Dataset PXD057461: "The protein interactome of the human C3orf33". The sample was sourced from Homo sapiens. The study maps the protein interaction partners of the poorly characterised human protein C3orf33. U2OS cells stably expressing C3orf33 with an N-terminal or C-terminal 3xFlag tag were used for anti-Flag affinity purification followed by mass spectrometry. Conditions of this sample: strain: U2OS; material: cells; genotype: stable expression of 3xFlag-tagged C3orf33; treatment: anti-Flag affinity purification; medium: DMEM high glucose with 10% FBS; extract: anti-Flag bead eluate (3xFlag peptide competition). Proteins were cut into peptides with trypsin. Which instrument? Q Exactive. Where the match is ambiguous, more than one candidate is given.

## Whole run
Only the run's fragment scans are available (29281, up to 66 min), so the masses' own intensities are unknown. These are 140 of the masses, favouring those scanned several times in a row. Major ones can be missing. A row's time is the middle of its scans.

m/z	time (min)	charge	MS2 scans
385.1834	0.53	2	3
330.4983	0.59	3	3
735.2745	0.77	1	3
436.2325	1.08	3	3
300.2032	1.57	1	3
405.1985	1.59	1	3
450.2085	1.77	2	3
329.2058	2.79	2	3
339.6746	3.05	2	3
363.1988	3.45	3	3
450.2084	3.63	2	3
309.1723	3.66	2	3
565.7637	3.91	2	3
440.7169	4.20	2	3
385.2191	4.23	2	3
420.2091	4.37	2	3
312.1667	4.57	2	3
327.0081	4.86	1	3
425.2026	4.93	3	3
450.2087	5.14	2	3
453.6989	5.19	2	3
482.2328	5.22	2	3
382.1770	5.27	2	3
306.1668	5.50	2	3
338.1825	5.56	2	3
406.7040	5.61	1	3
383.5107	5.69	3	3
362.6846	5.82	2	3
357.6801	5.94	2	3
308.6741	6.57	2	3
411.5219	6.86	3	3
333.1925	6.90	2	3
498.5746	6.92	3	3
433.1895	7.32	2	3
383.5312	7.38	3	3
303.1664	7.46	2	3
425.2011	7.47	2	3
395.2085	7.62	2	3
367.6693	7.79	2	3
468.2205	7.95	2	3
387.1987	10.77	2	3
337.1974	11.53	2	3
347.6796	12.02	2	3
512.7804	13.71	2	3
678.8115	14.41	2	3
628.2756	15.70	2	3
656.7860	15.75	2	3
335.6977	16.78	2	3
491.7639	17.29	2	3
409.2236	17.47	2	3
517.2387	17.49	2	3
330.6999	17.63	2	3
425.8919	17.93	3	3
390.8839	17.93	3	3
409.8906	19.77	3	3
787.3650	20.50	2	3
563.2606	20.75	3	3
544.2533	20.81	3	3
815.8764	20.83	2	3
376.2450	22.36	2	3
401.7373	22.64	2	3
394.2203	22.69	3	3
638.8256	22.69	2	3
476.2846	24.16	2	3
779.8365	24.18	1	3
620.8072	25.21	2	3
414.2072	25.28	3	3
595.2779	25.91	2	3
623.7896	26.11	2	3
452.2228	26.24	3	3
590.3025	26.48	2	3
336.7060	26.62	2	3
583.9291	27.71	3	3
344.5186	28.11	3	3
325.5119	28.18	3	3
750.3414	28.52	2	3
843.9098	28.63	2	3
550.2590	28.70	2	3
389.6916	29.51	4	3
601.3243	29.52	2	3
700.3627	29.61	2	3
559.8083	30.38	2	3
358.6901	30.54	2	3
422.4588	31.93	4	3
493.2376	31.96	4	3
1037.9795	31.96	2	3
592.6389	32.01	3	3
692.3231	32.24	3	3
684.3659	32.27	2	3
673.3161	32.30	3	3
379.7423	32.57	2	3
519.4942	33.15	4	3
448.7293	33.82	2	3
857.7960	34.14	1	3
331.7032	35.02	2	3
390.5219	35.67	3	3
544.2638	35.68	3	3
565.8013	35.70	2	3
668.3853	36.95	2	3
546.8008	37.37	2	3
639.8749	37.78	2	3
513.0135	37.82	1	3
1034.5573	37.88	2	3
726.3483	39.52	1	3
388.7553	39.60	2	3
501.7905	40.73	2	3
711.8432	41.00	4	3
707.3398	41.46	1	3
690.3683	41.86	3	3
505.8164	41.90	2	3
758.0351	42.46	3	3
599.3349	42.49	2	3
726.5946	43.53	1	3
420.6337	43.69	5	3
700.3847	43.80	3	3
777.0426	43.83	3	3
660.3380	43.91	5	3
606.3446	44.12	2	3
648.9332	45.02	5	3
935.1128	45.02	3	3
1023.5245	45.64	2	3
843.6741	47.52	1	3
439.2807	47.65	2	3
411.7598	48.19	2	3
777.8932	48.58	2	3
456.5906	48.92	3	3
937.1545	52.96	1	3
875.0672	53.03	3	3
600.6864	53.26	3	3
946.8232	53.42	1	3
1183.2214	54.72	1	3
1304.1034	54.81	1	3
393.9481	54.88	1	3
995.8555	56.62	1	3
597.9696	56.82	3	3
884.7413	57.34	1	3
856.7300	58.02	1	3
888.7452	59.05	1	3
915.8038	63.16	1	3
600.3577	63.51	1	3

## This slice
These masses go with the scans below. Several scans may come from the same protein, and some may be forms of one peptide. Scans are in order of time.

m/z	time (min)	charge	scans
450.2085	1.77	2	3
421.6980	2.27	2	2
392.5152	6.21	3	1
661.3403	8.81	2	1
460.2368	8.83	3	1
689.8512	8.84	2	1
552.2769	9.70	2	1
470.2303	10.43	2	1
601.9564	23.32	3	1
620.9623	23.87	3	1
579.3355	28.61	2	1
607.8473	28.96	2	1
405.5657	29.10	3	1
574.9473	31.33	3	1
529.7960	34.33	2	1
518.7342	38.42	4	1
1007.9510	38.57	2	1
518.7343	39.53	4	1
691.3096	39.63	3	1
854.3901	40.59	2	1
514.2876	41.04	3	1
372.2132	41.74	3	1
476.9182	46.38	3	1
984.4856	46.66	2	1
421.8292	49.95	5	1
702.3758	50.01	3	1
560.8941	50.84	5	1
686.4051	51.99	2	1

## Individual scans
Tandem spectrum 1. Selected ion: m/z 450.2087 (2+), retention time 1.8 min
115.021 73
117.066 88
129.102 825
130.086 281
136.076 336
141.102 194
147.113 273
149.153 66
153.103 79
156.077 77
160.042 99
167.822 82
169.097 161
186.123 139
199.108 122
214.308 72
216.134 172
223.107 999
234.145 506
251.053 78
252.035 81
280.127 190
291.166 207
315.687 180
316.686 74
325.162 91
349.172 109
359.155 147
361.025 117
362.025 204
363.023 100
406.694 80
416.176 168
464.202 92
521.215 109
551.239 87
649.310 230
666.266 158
Likeliest peptide: SYK[Carbamidomethyl]DDSK (prob. 45%) or SYKD[Carbamidomethyl]DSK (prob. 25%)
Too few site-determining ions to place the modification firmly.
Protein: Bcl-2-associated transcription factor 1 (BCLAF1, Q9NYF8), if the peptide is right
Interpreted peaks for the leading candidate:
147.113	y1
234.145	y2
349.172	y3
464.202	y4
649.310	y5
325.162	y5^2
406.694	y6^2
551.239	b4
666.266	b5
129.102	y1-H2O
130.086	y1-NH3
216.134	y2-H2O
223.107	a2
416.176	internal K[Carbamidomethyl]DD
136.076	imm Y

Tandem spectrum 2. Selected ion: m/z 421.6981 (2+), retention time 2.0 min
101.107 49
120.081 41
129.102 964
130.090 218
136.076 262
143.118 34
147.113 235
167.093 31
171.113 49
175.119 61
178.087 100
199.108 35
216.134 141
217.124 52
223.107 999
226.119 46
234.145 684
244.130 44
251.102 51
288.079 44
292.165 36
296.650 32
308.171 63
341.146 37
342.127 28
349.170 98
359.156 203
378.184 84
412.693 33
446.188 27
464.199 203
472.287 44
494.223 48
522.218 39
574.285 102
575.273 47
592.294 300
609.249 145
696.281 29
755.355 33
Likeliest peptide: SYKDDSK (prob. 99%)
Protein: Bcl-2-associated transcription factor 1 (BCLAF1, Q9NYF8)
Interpreted peaks:
147.113	y1
234.145	y2
349.170	y3
464.199	y4
592.294	y5
296.650	y5^2
755.355	y6
378.184	y6^2
251.102	b2
494.223	b4
609.249	b5
696.281	b6
129.102	y1-H2O
216.134	y2-H2O
446.188	y4-H2O
574.285	y5-H2O
223.107	a2
412.693	precursor-H2O^2
244.130	internal KD
292.165	internal YK
359.156	internal KDD
522.218	internal YKDD
101.107	imm K
136.076	imm Y

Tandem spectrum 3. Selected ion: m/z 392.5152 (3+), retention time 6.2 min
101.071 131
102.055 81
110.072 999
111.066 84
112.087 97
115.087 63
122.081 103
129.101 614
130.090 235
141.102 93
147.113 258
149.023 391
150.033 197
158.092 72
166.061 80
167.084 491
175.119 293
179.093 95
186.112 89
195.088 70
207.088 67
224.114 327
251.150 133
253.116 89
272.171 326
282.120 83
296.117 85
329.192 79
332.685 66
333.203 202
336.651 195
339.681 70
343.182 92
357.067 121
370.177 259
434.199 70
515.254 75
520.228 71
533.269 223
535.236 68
Likeliest peptide: HGNSHQGE[Carbamidomethyl]PR (prob. 45%) or HGNSH[Carbamidomethyl]QGEPR (prob. 15%)
Too few site-determining ions to place the modification firmly.
Protein: Keratin, type I cytoskeletal 10 (KRT10, P13645) (or a close relative), a common contaminant, if the peptide is right
Interpreted peaks for the leading candidate:
175.119	y1
272.171	y2
515.254	y4
434.199	y7^2
195.088	b2
158.092	y1-NH3
101.071	imm Q
110.072	imm H
112.087	imm R-NH3

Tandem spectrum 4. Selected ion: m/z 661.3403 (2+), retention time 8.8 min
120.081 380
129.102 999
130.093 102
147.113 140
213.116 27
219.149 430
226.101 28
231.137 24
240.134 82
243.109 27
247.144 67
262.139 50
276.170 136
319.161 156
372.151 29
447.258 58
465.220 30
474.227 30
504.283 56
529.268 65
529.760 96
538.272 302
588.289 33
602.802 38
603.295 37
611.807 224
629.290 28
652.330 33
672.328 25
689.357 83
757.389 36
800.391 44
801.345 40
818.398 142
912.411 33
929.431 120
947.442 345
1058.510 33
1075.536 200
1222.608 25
Likeliest peptide: VFKEENQKGDK (prob. 99%)
Protein: Bcl-2-associated transcription factor 1 (BCLAF1, Q9NYF8)
Interpreted peaks:
147.113	y1
262.139	y2
319.161	y3
447.258	y4
689.357	y6
818.398	y7
947.442	y8
474.227	y8^2
1075.536	y9
538.272	y9^2
1222.608	y10
611.807	y10^2
247.144	b2
504.283	b4
588.289	b10^2
129.102	y1-H2O
672.328	y6-NH3
800.391	y7-H2O
929.431	y8-H2O
465.220	y8-H2O^2
1058.510	y9-NH3
529.268	y9-H2O^2
529.760	y9-NH3^2
602.802	y10-H2O^2
603.295	y10-NH3^2
219.149	a2
652.330	precursor-H2O^2
243.109	internal NQ
276.170	internal FK
372.151	internal ENQ
120.081	imm F

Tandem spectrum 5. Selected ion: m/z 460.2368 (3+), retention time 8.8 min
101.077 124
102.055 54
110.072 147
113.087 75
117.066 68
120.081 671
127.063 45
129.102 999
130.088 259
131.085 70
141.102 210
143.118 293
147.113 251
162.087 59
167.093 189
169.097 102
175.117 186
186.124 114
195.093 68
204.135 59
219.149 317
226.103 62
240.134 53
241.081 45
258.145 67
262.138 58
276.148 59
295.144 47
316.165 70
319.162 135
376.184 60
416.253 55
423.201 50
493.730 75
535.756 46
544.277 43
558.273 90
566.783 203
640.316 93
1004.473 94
Likeliest peptide: VFKE[Carbamidomethyl]ENQKGDK (prob. 35%) or VFKEE[Carbamidomethyl]NQKGDK (prob. 20%) or VFKEENQK[Carbamidomethyl]GDK (prob. 10%) or VFKEENQKGD[Carbamidomethyl]K (prob. 5%)
Too few site-determining ions to place the modification firmly.
Protein: Bcl-2-associated transcription factor 1 (BCLAF1, Q9NYF8), if the peptide is right
Interpreted peaks for the leading candidate:
147.113	y1
262.138	y2
319.162	y3
1004.473	y8
566.783	y9^2
640.316	y10^2
129.102	y1-H2O
130.088	y1-NH3
493.730	y8-H2O^2
558.273	y9-NH3^2
544.277	b4-NH3
219.149	a2
102.055	imm E
120.081	imm F

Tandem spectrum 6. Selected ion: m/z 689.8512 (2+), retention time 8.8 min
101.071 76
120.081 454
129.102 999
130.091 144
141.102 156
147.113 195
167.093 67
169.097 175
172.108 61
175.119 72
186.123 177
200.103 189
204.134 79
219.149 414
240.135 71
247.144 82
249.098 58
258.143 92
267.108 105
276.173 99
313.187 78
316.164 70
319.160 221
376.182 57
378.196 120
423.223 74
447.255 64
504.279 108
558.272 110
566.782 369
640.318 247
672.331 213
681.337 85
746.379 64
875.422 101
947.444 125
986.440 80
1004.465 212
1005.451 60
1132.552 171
Against scan 4, this peptide measures about 57.02 Da heavier. Recurring here: that scan's b2, b4 and y1. Shifted by that mass: scan 4's y2 to 319.160, y3 to 376.182, y6 to 746.379, y8 to 1004.465, y9 to 1132.552.
Likeliest peptide: VFKEENQKGD[Carbamidomethyl]K (prob. 50%) or VFKEENQK[Carbamidomethyl]GDK (prob. 10%) or VFKEE[Carbamidomethyl]NQKGDK (prob. 5%)
Too few site-determining ions to place the modification firmly.
Protein: Bcl-2-associated transcription factor 1 (BCLAF1, Q9NYF8), if the peptide is right
Interpreted peaks for the leading candidate:
147.113	y1
319.160	y2
376.182	y3
746.379	y6
1004.465	y8
1132.552	y9
566.782	y9^2
640.318	y10^2
247.144	b2
504.279	b4
875.422	b7
129.102	y1-H2O
558.272	y9-NH3^2
219.149	a2
681.337	precursor-NH3^2
186.123	internal KG
240.135	internal KE-H2O
258.143	internal KE
276.173	internal FK
101.071	imm Q
120.081	imm F

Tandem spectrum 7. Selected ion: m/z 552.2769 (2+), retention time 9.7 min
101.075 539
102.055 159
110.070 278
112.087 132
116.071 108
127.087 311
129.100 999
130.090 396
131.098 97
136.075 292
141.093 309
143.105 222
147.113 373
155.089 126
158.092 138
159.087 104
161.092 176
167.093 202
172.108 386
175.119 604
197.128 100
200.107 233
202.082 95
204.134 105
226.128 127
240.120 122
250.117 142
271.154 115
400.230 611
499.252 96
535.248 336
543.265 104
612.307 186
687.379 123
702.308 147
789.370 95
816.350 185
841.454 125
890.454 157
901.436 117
Likeliest peptide: RTE[Carbamidomethyl]EENLR (prob. 10%) or RTEE[Carbamidomethyl]ENLR (prob. 10%) or RTEEE[Carbamidomethyl]NLR (prob. 10%)
Too few site-determining ions to place the modification firmly.
Protein: Cellular tumor antigen p53 (TP53, P04637), if the peptide is right
Interpreted peaks for the leading candidate:
175.119	y1
702.308	b5
816.350	b6
158.092	y1-NH3
543.265	precursor-H2O^2
102.055	imm E
112.087	imm R-NH3

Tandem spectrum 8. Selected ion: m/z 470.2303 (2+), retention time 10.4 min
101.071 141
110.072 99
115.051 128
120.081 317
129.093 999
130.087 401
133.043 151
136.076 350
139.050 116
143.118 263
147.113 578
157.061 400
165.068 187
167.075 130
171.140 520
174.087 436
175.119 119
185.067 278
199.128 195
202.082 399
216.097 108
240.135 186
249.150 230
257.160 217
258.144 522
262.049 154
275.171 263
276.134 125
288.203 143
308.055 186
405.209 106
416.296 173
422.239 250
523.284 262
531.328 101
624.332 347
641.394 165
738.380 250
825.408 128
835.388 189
Likeliest peptide: NSNTTFQK (prob. 99%)
Protein: Bcl-2-associated transcription factor 1 (BCLAF1, Q9NYF8)
Interpreted peaks:
147.113	y1
275.171	y2
422.239	y3
523.284	y4
624.332	y5
738.380	y6
825.408	y7
202.082	b2
130.087	y1-NH3
257.160	y2-H2O
258.144	y2-NH3
405.209	y3-NH3
174.087	a2
216.097	internal NT
276.134	internal FQ
101.071	imm Q
120.081	imm F

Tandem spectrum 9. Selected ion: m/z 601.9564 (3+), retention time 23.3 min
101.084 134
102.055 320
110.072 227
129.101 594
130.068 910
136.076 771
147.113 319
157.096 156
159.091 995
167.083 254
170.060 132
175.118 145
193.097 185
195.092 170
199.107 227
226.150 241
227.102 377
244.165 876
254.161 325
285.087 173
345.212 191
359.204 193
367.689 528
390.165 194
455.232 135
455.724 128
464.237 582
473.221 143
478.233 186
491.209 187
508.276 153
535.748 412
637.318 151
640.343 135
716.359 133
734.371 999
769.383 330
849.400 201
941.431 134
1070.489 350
Likeliest peptide: RPKEEEWDPEYTPK (prob. 99%)
Protein: Bcl-2-associated transcription factor 1 (BCLAF1, Q9NYF8)
Interpreted peaks:
147.113	y1
244.165	y2
345.212	y3
508.276	y4
637.318	y5
734.371	y6
367.689	y6^2
849.400	y7
254.161	b2
640.343	b5
769.383	b6
478.233	b7^2
1070.489	b8
535.748	b8^2
129.101	y1-H2O
716.359	y6-H2O
199.107	internal TP
227.102	internal PE
390.165	internal PEY
102.055	imm E
136.076	imm Y
159.091	imm W

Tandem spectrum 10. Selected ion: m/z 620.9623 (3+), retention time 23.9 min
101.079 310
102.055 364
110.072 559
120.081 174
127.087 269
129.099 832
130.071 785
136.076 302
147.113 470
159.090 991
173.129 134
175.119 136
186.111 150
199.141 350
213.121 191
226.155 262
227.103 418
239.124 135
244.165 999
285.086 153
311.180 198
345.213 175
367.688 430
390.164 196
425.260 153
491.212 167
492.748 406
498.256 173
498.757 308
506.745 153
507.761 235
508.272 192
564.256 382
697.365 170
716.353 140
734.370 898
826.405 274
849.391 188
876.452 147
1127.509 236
Likeliest peptide: [Carbamidomethyl]-RPKEEEWDPEYTPK (prob. 30%) or RPKEE[Carbamidomethyl]EWDPEYTPK (prob. 10%) or RPKE[Carbamidomethyl]EEWDPEYTPK (prob. 10%) or RPK[Carbamidomethyl]EEEWDPEYTPK (prob. 10%)
Too few site-determining ions to place the modification firmly.
Protein: Bcl-2-associated transcription factor 1 (BCLAF1, Q9NYF8), if the peptide is right
Interpreted peaks for the leading candidate:
147.113	y1
244.165	y2
345.213	y3
508.272	y4
734.370	y6
367.688	y6^2
849.391	y7
311.180	b2
697.365	b5
826.405	b6
506.745	b7^2
1127.509	b8
564.256	b8^2
226.155	y2-H2O
716.353	y6-H2O
227.103	internal PE
390.164	internal PEY
491.212	internal PEYT
102.055	imm E
136.076	imm Y
159.090	imm W

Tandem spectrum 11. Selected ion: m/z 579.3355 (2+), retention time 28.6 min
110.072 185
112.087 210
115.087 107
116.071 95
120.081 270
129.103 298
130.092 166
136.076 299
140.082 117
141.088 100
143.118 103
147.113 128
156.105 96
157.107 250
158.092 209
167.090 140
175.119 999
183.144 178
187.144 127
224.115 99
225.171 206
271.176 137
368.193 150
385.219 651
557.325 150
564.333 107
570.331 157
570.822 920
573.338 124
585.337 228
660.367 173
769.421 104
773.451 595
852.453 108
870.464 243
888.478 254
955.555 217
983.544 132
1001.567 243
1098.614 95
Likeliest peptide: RIDISPSTLR (prob. 99%)
Protein: Bcl-2-associated transcription factor 1 (BCLAF1, Q9NYF8)
Interpreted peaks:
175.119	y1
573.338	y5
660.367	y6
773.451	y7
888.478	y8
1001.567	y9
385.219	b3
585.337	b5
769.421	b7
870.464	b8
983.544	b9
157.107	y1-H2O
158.092	y1-NH3
271.176	y2-NH3
368.193	b3-NH3
852.453	b8-H2O
955.555	a9
570.331	precursor-H2O^2
570.822	precursor-NH3^2
112.087	imm R-NH3

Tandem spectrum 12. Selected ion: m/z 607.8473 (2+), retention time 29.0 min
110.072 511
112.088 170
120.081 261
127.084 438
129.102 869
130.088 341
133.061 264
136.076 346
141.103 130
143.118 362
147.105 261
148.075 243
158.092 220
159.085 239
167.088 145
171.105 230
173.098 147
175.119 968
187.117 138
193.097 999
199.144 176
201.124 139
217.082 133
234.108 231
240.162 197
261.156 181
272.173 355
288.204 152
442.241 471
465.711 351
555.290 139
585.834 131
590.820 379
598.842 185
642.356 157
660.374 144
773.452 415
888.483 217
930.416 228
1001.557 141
Compared with scan 11, the neutral mass is about 57.02 Da heavier. Recurring here: scan 11's y1, y6, y7, y8 and y9. Moved by the same mass: scan 11's b3 to 442.241, b5 to 642.356.
Likeliest peptide: [Carbamidomethyl]-RIDISPSTLR (prob. 90%)
Protein: Bcl-2-associated transcription factor 1 (BCLAF1, Q9NYF8)
Interpreted peaks:
175.119	y1
288.204	y2
660.374	y6
773.452	y7
888.483	y8
1001.557	y9
442.241	b3
642.356	b5
158.092	y1-NH3
598.842	precursor-H2O^2
112.088	imm R-NH3

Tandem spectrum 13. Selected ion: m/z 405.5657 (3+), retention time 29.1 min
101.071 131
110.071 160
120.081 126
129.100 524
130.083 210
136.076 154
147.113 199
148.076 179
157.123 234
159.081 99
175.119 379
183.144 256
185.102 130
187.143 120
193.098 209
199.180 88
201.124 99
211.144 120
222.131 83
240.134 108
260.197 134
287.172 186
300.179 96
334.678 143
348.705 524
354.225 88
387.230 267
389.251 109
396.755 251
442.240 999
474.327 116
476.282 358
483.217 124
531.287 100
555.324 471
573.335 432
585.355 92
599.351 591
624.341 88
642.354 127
The same neutral mass as scan 12, in a different charge state and at about the same time. The peaks in common include that scan's b3, b5 and y1.
Likeliest peptide: [Carbamidomethyl]-RIDISPSTLR (prob. 55%) or RID[Carbamidomethyl]ISPSTLR (prob. 10%)
Too few site-determining ions to place the modification firmly.
Protein: Bcl-2-associated transcription factor 1 (BCLAF1, Q9NYF8), if the peptide is right
Interpreted peaks for the leading candidate:
175.119	y1
389.251	y3
476.282	y4
573.335	y5
287.172	y5^2
387.230	y7^2
442.240	b3
555.324	b4
642.354	b5
624.341	b5-H2O

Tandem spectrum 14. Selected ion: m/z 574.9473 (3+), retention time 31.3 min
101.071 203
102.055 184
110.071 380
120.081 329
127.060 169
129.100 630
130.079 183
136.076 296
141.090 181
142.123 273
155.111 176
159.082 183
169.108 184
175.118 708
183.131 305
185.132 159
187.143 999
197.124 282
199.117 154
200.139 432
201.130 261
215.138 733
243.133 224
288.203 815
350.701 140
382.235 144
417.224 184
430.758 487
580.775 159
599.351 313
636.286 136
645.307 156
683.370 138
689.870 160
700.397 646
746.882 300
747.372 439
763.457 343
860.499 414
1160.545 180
Likeliest peptide: [Carbamidomethyl]-C[Carbamidomethyl]SDSDGLAPPQHLIR (prob. 30%)
Protein: Cellular tumor antigen p53 (TP53, P04637), if the peptide is right
Interpreted peaks:
175.118	y1
288.203	y2
763.457	y6
382.235	y6^2
860.499	y7
430.758	y7^2
101.071	imm Q
110.071	imm H

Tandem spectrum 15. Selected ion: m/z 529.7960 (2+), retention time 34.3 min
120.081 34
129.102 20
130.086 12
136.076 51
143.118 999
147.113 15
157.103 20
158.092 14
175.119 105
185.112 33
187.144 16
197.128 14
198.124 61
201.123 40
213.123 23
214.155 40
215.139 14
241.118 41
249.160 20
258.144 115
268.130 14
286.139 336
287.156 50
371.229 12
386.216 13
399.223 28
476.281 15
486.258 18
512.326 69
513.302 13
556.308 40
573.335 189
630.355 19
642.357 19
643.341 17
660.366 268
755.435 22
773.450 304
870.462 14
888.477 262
Against scan 11, the neutral mass is about 99.08 Da lighter. The peaks in common include that scan's y1, y5, y6, y7 and y8. Shifted by that mass: scan 11's b3 to 286.139 (b2 here), b5 to 486.258 (b4 here).
Likeliest peptide: [Carbamidomethyl]-IDISPSTLR (prob. 85%)
Protein: Bcl-2-associated transcription factor 1 (BCLAF1, Q9NYF8)
Interpreted peaks:
175.119	y1
476.281	y4
573.335	y5
660.366	y6
773.450	y7
888.477	y8
286.139	b2
399.223	b3
486.258	b4
158.092	y1-NH3
556.308	y5-NH3
642.357	y6-H2O
643.341	y6-NH3
755.435	y7-H2O
870.462	y8-H2O
268.130	b2-H2O
143.118	a1
258.144	a2
371.229	a3
187.144	internal TL-CO
197.128	internal TL-H2O
201.123	internal IS
215.139	internal TL

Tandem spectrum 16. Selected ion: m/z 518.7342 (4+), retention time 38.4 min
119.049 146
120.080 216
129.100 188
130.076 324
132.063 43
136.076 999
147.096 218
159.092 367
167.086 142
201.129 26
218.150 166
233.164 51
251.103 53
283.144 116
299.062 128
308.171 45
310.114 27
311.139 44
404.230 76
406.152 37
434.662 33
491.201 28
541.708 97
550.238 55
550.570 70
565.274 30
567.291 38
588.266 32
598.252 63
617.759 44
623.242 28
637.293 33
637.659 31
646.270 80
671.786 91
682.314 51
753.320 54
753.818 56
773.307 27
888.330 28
Likeliest peptide: YFLH[Carbamidomethyl]DDRDDGVDYWAK (prob. 45%) or YFLHDDRD[Carbamidomethyl]DGVDYWAK (prob. 5%) or YFLHDDRDD[Carbamidomethyl]GVDYWAK (prob. 5%) or YFLHDD[Carbamidomethyl]RDDGVDYWAK (prob. 5%)
Too few site-determining ions to place the modification firmly.
Protein: Bcl-2-associated transcription factor 1 (BCLAF1, Q9NYF8), if the peptide is right
Interpreted peaks for the leading candidate:
218.150	y2
404.230	y3
567.291	y4
682.314	y5
550.238	y13^3
311.139	b2
617.759	b9^2
646.270	b10^2
753.320	b12^2
283.144	a2
308.171	internal LH[Carbamidomethyl]
310.114	internal H[Carbamidomethyl]D
120.080	imm F
136.076	imm Y
159.092	imm W
550.570	y13^3 iso1
753.818	b12^2 iso1

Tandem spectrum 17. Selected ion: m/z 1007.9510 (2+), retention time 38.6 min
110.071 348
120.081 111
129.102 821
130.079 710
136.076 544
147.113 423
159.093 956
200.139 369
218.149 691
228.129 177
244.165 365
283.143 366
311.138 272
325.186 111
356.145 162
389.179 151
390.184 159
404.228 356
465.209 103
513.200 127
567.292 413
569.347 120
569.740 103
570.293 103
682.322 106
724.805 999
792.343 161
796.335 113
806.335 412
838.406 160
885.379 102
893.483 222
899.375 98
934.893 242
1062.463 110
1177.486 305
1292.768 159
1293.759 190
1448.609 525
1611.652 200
Likeliest peptide: YFLHDDRDDGVDYWAK (prob. 98%)
Protein: Bcl-2-associated transcription factor 1 (BCLAF1, Q9NYF8)
Interpreted peaks:
147.113	y1
218.149	y2
404.228	y3
567.292	y4
682.322	y5
838.406	y7
796.335	y13^2
311.138	b2
1062.463	b8
1177.486	b9
1448.609	b12
724.805	b12^2
1611.652	b13
806.335	b13^2
899.375	b14^2
934.893	b15^2
129.102	y1-H2O
200.139	y2-H2O
283.143	a2
110.071	imm H
120.081	imm F
136.076	imm Y
159.093	imm W

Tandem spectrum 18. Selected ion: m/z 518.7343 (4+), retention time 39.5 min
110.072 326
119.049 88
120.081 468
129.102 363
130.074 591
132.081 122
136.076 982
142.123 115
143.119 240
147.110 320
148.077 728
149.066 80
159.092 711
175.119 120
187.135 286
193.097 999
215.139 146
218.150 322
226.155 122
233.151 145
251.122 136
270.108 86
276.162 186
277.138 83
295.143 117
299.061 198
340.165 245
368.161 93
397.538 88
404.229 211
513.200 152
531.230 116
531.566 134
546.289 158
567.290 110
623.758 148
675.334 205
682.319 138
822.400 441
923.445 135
Likeliest peptide: [Carbamidomethyl]-YFLHDDRDDGVDYWAK (prob. 35%)
Protein: Bcl-2-associated transcription factor 1 (BCLAF1, Q9NYF8), if the peptide is right
Interpreted peaks:
218.150	y2
404.229	y3
567.290	y4
682.319	y5
531.230	y13^3
368.161	b2
129.102	y1-H2O
193.097	a1
340.165	a2
110.072	imm H
120.081	imm F
136.076	imm Y
159.092	imm W
531.566	y13^3 iso1

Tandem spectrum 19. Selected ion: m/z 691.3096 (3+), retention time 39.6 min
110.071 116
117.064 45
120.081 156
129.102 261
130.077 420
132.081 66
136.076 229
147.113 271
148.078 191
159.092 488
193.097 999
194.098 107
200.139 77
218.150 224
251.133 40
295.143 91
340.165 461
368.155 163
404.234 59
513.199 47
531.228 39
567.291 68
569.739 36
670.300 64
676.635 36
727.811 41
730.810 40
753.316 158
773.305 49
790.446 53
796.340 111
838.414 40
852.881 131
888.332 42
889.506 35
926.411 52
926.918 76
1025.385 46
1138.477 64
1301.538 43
Against scan 17, the neutral mass is about 57.02 Da heavier. Recurring here: scan 17's y1, y2, y3, y4, y7 and y13^2. Shifted by that mass, divided by the ion's charge: that scan's b2 to 368.155, b12^2 to 753.316.
Likeliest peptide: [Carbamidomethyl]-YFLHDDRDDGVDYWAK (prob. 85%)
Protein: Bcl-2-associated transcription factor 1 (BCLAF1, Q9NYF8)
Interpreted peaks:
147.113	y1
218.150	y2
404.234	y3
567.291	y4
838.414	y7
670.300	y11^2
727.811	y12^2
796.340	y13^2
531.228	y13^3
852.881	y14^2
926.411	y15^2
368.155	b2
753.316	b12^2
129.102	y1-H2O
200.139	y2-H2O
193.097	a1
340.165	a2
110.071	imm H
120.081	imm F
136.076	imm Y
159.092	imm W
926.918	y15^2 iso1

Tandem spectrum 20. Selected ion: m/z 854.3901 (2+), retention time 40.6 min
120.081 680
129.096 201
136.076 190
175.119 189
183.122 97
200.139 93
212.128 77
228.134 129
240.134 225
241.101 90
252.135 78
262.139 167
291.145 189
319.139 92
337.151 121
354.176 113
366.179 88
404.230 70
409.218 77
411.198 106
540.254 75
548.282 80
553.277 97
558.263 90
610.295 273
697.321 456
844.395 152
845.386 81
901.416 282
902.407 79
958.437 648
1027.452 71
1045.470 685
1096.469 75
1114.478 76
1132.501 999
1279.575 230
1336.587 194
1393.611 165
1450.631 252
Likeliest peptide: GSLGGGFSSGGFSGGSFSR (prob. 99%)
Protein: Keratin, type I cytoskeletal 10 (KRT10, P13645) (or a close relative), a common contaminant
Interpreted peaks:
175.119	y1
409.218	y3
553.277	y5
610.295	y6
697.321	y7
844.395	y8
901.416	y9
958.437	y10
1045.470	y11
1132.501	y12
1279.575	y13
1336.587	y14
1393.611	y15
1450.631	y16
1027.452	y11-H2O
240.134	b3-H2O
354.176	b5-H2O
411.198	b6-H2O
558.263	b7-H2O
845.386	precursor-H2O^2
228.134	internal LGG
319.139	internal GGGF
120.081	imm F

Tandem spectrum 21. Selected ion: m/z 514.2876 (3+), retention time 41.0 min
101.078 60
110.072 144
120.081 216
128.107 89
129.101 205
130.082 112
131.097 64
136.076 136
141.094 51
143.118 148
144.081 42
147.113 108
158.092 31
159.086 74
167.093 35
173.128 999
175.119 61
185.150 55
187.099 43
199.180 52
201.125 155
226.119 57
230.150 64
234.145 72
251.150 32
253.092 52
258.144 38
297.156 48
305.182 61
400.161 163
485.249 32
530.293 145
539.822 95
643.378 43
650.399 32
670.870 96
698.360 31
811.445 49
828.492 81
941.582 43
Likeliest peptide: SIFDHIK[Carbamidomethyl]LPQASK (prob. 85%)
Protein: Bcl-2-associated transcription factor 1 (BCLAF1, Q9NYF8)
Interpreted peaks:
147.113	y1
234.145	y2
305.182	y3
530.293	y5
643.378	y6
828.492	y7
941.582	y8
539.822	y9^2
670.870	y11^2
201.125	b2
129.101	y1-H2O
173.128	a2
226.119	internal PQ
251.150	internal HI
253.092	internal DH
297.156	internal PQA
400.161	internal FDH
110.072	imm H
120.081	imm F

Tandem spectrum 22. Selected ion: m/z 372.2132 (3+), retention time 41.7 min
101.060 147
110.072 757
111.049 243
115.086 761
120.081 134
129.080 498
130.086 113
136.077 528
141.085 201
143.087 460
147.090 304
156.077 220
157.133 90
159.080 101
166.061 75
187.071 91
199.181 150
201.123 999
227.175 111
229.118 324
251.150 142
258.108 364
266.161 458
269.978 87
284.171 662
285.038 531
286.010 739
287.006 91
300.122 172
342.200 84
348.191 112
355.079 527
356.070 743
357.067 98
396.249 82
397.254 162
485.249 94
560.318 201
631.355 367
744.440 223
Likeliest peptide: AADLLAYIHK (prob. 99%)
Protein: Transient receptor potential cation channel subfamily M member 7 (TRPM7, Q96QT4)
Interpreted peaks:
284.171	y2
397.254	y3
560.318	y4
631.355	y5
744.440	y6
258.108	b3
130.086	y1-NH3
266.161	y2-H2O
115.086	a2
342.200	internal DLL
348.191	internal LAY
485.249	internal AYIH
110.072	imm H
136.077	imm Y

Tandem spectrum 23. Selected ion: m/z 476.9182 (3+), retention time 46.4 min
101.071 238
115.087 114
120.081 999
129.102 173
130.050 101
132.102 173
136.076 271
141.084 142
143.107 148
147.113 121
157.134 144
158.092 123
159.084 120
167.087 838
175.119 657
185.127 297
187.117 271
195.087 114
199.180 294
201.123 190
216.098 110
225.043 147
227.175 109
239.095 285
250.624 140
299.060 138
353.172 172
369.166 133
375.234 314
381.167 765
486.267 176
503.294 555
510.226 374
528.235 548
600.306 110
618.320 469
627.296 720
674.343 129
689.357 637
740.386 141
Likeliest peptide: H[Carbamidomethyl]WFVLADQSLR (prob. 65%) or [Carbamidomethyl]-HWFVLADQSLR (prob. 25%)
Too few site-determining ions to place the modification firmly.
Protein: Myosin phosphatase Rho-interacting protein (MPRIP, Q6WCQ1)
Interpreted peaks for the leading candidate:
175.119	y1
375.234	y3
503.294	y4
618.320	y5
689.357	y6
381.167	b2
528.235	b3
740.386	b5
158.092	y1-NH3
486.267	y4-NH3
600.306	y5-H2O
510.226	b3-H2O
353.172	a2
157.134	internal LA-CO
185.127	internal LA
201.123	internal SL
216.098	internal QS
101.071	imm Q
120.081	imm F

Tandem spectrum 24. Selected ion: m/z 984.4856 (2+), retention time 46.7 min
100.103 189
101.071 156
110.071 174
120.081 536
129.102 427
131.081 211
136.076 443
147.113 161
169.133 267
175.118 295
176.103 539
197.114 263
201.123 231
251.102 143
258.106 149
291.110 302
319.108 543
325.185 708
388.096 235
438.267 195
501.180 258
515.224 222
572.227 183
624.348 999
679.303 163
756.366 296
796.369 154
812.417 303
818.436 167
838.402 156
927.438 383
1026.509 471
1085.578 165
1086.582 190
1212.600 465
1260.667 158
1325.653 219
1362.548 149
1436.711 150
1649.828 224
Likeliest peptide: [Carbamidomethyl]-TC[Carbamidomethyl]PVQLWVDSTPPPGTR (prob. 85%)
Protein: Cellular tumor antigen p53 (TP53, P04637)
Interpreted peaks:
175.118	y1
624.348	y6
812.417	y8
927.438	y9
1026.509	y10
1212.600	y11
1325.653	y12
1649.828	y15
319.108	b2
515.224	b4
756.366	b6
1436.711	y13-NH3
131.081	a1
291.110	a2
325.185	internal PVQ
438.267	internal PVQL
101.071	imm Q

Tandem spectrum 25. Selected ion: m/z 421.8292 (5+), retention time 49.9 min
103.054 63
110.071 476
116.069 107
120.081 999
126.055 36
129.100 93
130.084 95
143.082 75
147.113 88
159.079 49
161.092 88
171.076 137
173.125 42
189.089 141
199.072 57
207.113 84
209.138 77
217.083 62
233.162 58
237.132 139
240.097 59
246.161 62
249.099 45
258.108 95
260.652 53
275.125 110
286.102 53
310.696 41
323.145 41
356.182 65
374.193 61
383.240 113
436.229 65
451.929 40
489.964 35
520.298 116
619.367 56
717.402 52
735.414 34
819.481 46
Likeliest peptide: STSESFIQH[Carbamidomethyl]IVSLVHHVK (prob. 30%) or STSE[Carbamidomethyl]SFIQHIVSLVHHVK (prob. 5%)
Too few site-determining ions to place the modification firmly.
Protein: Bcl-2-associated transcription factor 1 (BCLAF1, Q9NYF8), if the peptide is right
Interpreted peaks for the leading candidate:
147.113	y1
383.240	y3
520.298	y4
260.652	y4^2
619.367	y5
819.481	y7
451.929	y11^3
189.089	b2
130.084	y1-NH3
171.076	b2-H2O
258.108	b3-H2O
161.092	a2
199.072	internal SE-H2O
209.138	internal VH-CO
217.083	internal SE
237.132	internal VH
275.125	internal HH
323.145	internal QH[Carbamidomethyl]
374.193	internal VHH
436.229	internal IQH[Carbamidomethyl]
110.071	imm H
120.081	imm F

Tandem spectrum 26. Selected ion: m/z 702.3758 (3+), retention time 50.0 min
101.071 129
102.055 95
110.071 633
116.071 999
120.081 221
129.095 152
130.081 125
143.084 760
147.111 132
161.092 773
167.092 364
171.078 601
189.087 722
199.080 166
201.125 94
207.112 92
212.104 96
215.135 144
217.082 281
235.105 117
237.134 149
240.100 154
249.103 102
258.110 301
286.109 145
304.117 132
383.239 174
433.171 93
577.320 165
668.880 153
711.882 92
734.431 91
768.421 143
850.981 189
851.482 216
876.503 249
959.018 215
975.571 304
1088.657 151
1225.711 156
Likeliest peptide: STSESFIQHIVSLVH[Carbamidomethyl]HVK (prob. 70%)
Protein: Bcl-2-associated transcription factor 1 (BCLAF1, Q9NYF8), if the peptide is right
Interpreted peaks:
147.111	y1
383.239	y3
577.320	y4
876.503	y7
975.571	y8
1088.657	y9
1225.711	y10
850.981	y14^2
959.018	y16^2
189.087	b2
668.880	y11-NH3^2
171.078	b2-H2O
258.110	b3-H2O
161.092	a2
201.125	internal SL
207.112	internal SF-CO
217.082	internal SE
235.105	internal SF
237.134	internal HV
101.071	imm Q
102.055	imm E
110.071	imm H
120.081	imm F
851.482	y14^2 iso1

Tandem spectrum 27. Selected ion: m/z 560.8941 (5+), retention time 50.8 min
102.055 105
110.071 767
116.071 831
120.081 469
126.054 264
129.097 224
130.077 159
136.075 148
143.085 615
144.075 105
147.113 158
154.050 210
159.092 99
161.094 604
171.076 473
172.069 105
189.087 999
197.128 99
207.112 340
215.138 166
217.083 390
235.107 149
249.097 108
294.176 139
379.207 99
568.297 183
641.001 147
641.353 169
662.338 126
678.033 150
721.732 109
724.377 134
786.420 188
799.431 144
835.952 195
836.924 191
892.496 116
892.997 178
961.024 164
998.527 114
Likeliest peptide: STSESFIQHIVSLVHHVKE[Carbamidomethyl]QYFK (prob. 15%) or STSESFIQHIVSLVHHVK[Carbamidomethyl]EQYFK (prob. 10%) or STSESFIQHIVSLVHH[Carbamidomethyl]VKEQYFK (prob. 10%)
Too few site-determining ions to place the modification firmly.
Protein: Bcl-2-associated transcription factor 1 (BCLAF1, Q9NYF8), if the peptide is right
Interpreted peaks for the leading candidate:
147.113	y1
998.527	y7
568.297	y8^2
786.420	y12^2
835.952	y13^2
892.496	y14^2
961.024	y15^2
799.431	y19^3
189.087	b2
171.076	b2-H2O
161.094	a2
207.112	internal SF-CO
217.083	internal SE
235.107	internal SF
379.207	internal IQH
102.055	imm E
110.071	imm H
120.081	imm F
136.075	imm Y
892.997	y14^2 iso1

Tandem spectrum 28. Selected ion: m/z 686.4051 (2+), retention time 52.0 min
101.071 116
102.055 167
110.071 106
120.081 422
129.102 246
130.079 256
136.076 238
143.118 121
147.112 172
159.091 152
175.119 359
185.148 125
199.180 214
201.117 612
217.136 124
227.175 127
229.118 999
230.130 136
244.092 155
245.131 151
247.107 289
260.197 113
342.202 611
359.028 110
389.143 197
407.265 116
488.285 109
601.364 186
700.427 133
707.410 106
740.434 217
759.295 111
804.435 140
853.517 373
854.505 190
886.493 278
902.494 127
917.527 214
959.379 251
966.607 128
Likeliest peptide: DLLILQQLLM[Oxidation]R (prob. 99%)
Protein: Nuclear pore complex protein Nup160 (NUP160, Q12769)
Interpreted peaks:
175.119	y1
804.435	y6
917.527	y7
229.118	b2
342.202	b3
966.607	y8-CH4SO
101.071	imm Q

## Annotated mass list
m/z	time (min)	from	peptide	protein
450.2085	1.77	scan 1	SYK[Carbamidomethyl]DDSK (only a guess)	BCLAF1, if the peptide is right
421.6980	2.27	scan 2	SYKDDSK	BCLAF1
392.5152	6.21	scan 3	HGNSHQGE[Carbamidomethyl]PR (only a guess)	KRT10 (or a close relative), a contaminant, if the peptide is right
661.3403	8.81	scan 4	VFKEENQKGDK	BCLAF1
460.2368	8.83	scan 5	VFKE[Carbamidomethyl]ENQKGDK (only a guess)	BCLAF1, if the peptide is right
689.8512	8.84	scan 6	VFKEENQKGD[Carbamidomethyl]K (uncertain)	BCLAF1, if the peptide is right
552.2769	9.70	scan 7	RTE[Carbamidomethyl]EENLR (only a guess)	TP53, if the peptide is right
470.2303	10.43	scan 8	NSNTTFQK	BCLAF1
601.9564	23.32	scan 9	RPKEEEWDPEYTPK	BCLAF1
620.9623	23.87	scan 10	[Carbamidomethyl]-RPKEEEWDPEYTPK (only a guess)	BCLAF1, if the peptide is right
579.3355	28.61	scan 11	RIDISPSTLR	BCLAF1
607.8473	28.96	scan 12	[Carbamidomethyl]-RIDISPSTLR	BCLAF1
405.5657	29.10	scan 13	[Carbamidomethyl]-RIDISPSTLR (uncertain)	BCLAF1, if the peptide is right
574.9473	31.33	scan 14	[Carbamidomethyl]-C[Carbamidomethyl]SDSDGLAPPQHLIR (only a guess)	TP53, if the peptide is right
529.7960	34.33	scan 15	[Carbamidomethyl]-IDISPSTLR	BCLAF1
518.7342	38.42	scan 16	YFLH[Carbamidomethyl]DDRDDGVDYWAK (only a guess)	BCLAF1, if the peptide is right
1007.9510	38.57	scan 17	YFLHDDRDDGVDYWAK	BCLAF1
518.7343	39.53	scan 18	[Carbamidomethyl]-YFLHDDRDDGVDYWAK (only a guess)	BCLAF1, if the peptide is right
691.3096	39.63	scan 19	[Carbamidomethyl]-YFLHDDRDDGVDYWAK	BCLAF1
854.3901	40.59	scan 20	GSLGGGFSSGGFSGGSFSR	KRT10 (or a close relative), a contaminant
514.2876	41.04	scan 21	SIFDHIK[Carbamidomethyl]LPQASK	BCLAF1
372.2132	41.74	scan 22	AADLLAYIHK	TRPM7
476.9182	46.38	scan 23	H[Carbamidomethyl]WFVLADQSLR (site uncertain)	MPRIP
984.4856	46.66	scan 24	[Carbamidomethyl]-TC[Carbamidomethyl]PVQLWVDSTPPPGTR	TP53
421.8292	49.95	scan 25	STSESFIQH[Carbamidomethyl]IVSLVHHVK (only a guess)	BCLAF1, if the peptide is right
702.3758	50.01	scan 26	STSESFIQHIVSLVH[Carbamidomethyl]HVK (uncertain)	BCLAF1, if the peptide is right
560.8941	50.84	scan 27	STSESFIQHIVSLVHHVKE[Carbamidomethyl]QYFK (only a guess)	BCLAF1, if the peptide is right
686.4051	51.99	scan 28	DLLILQQLLM[Oxidation]R	NUP160

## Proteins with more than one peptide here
- Scans 2, 4, 8, 9, 11, 12, 15, 17, 19 and 21: 8 peptides of Bcl-2-associated transcription factor 1 (BCLAF1, Q9NYF8). These scans cover residues 587-599, 654-663, 674-684, 735-741, 821-842 and 846-861 of its 920 residues. Scans 1, 5, 6, 10, 13, 16, 18, 25, 26 and 27 may belong here too.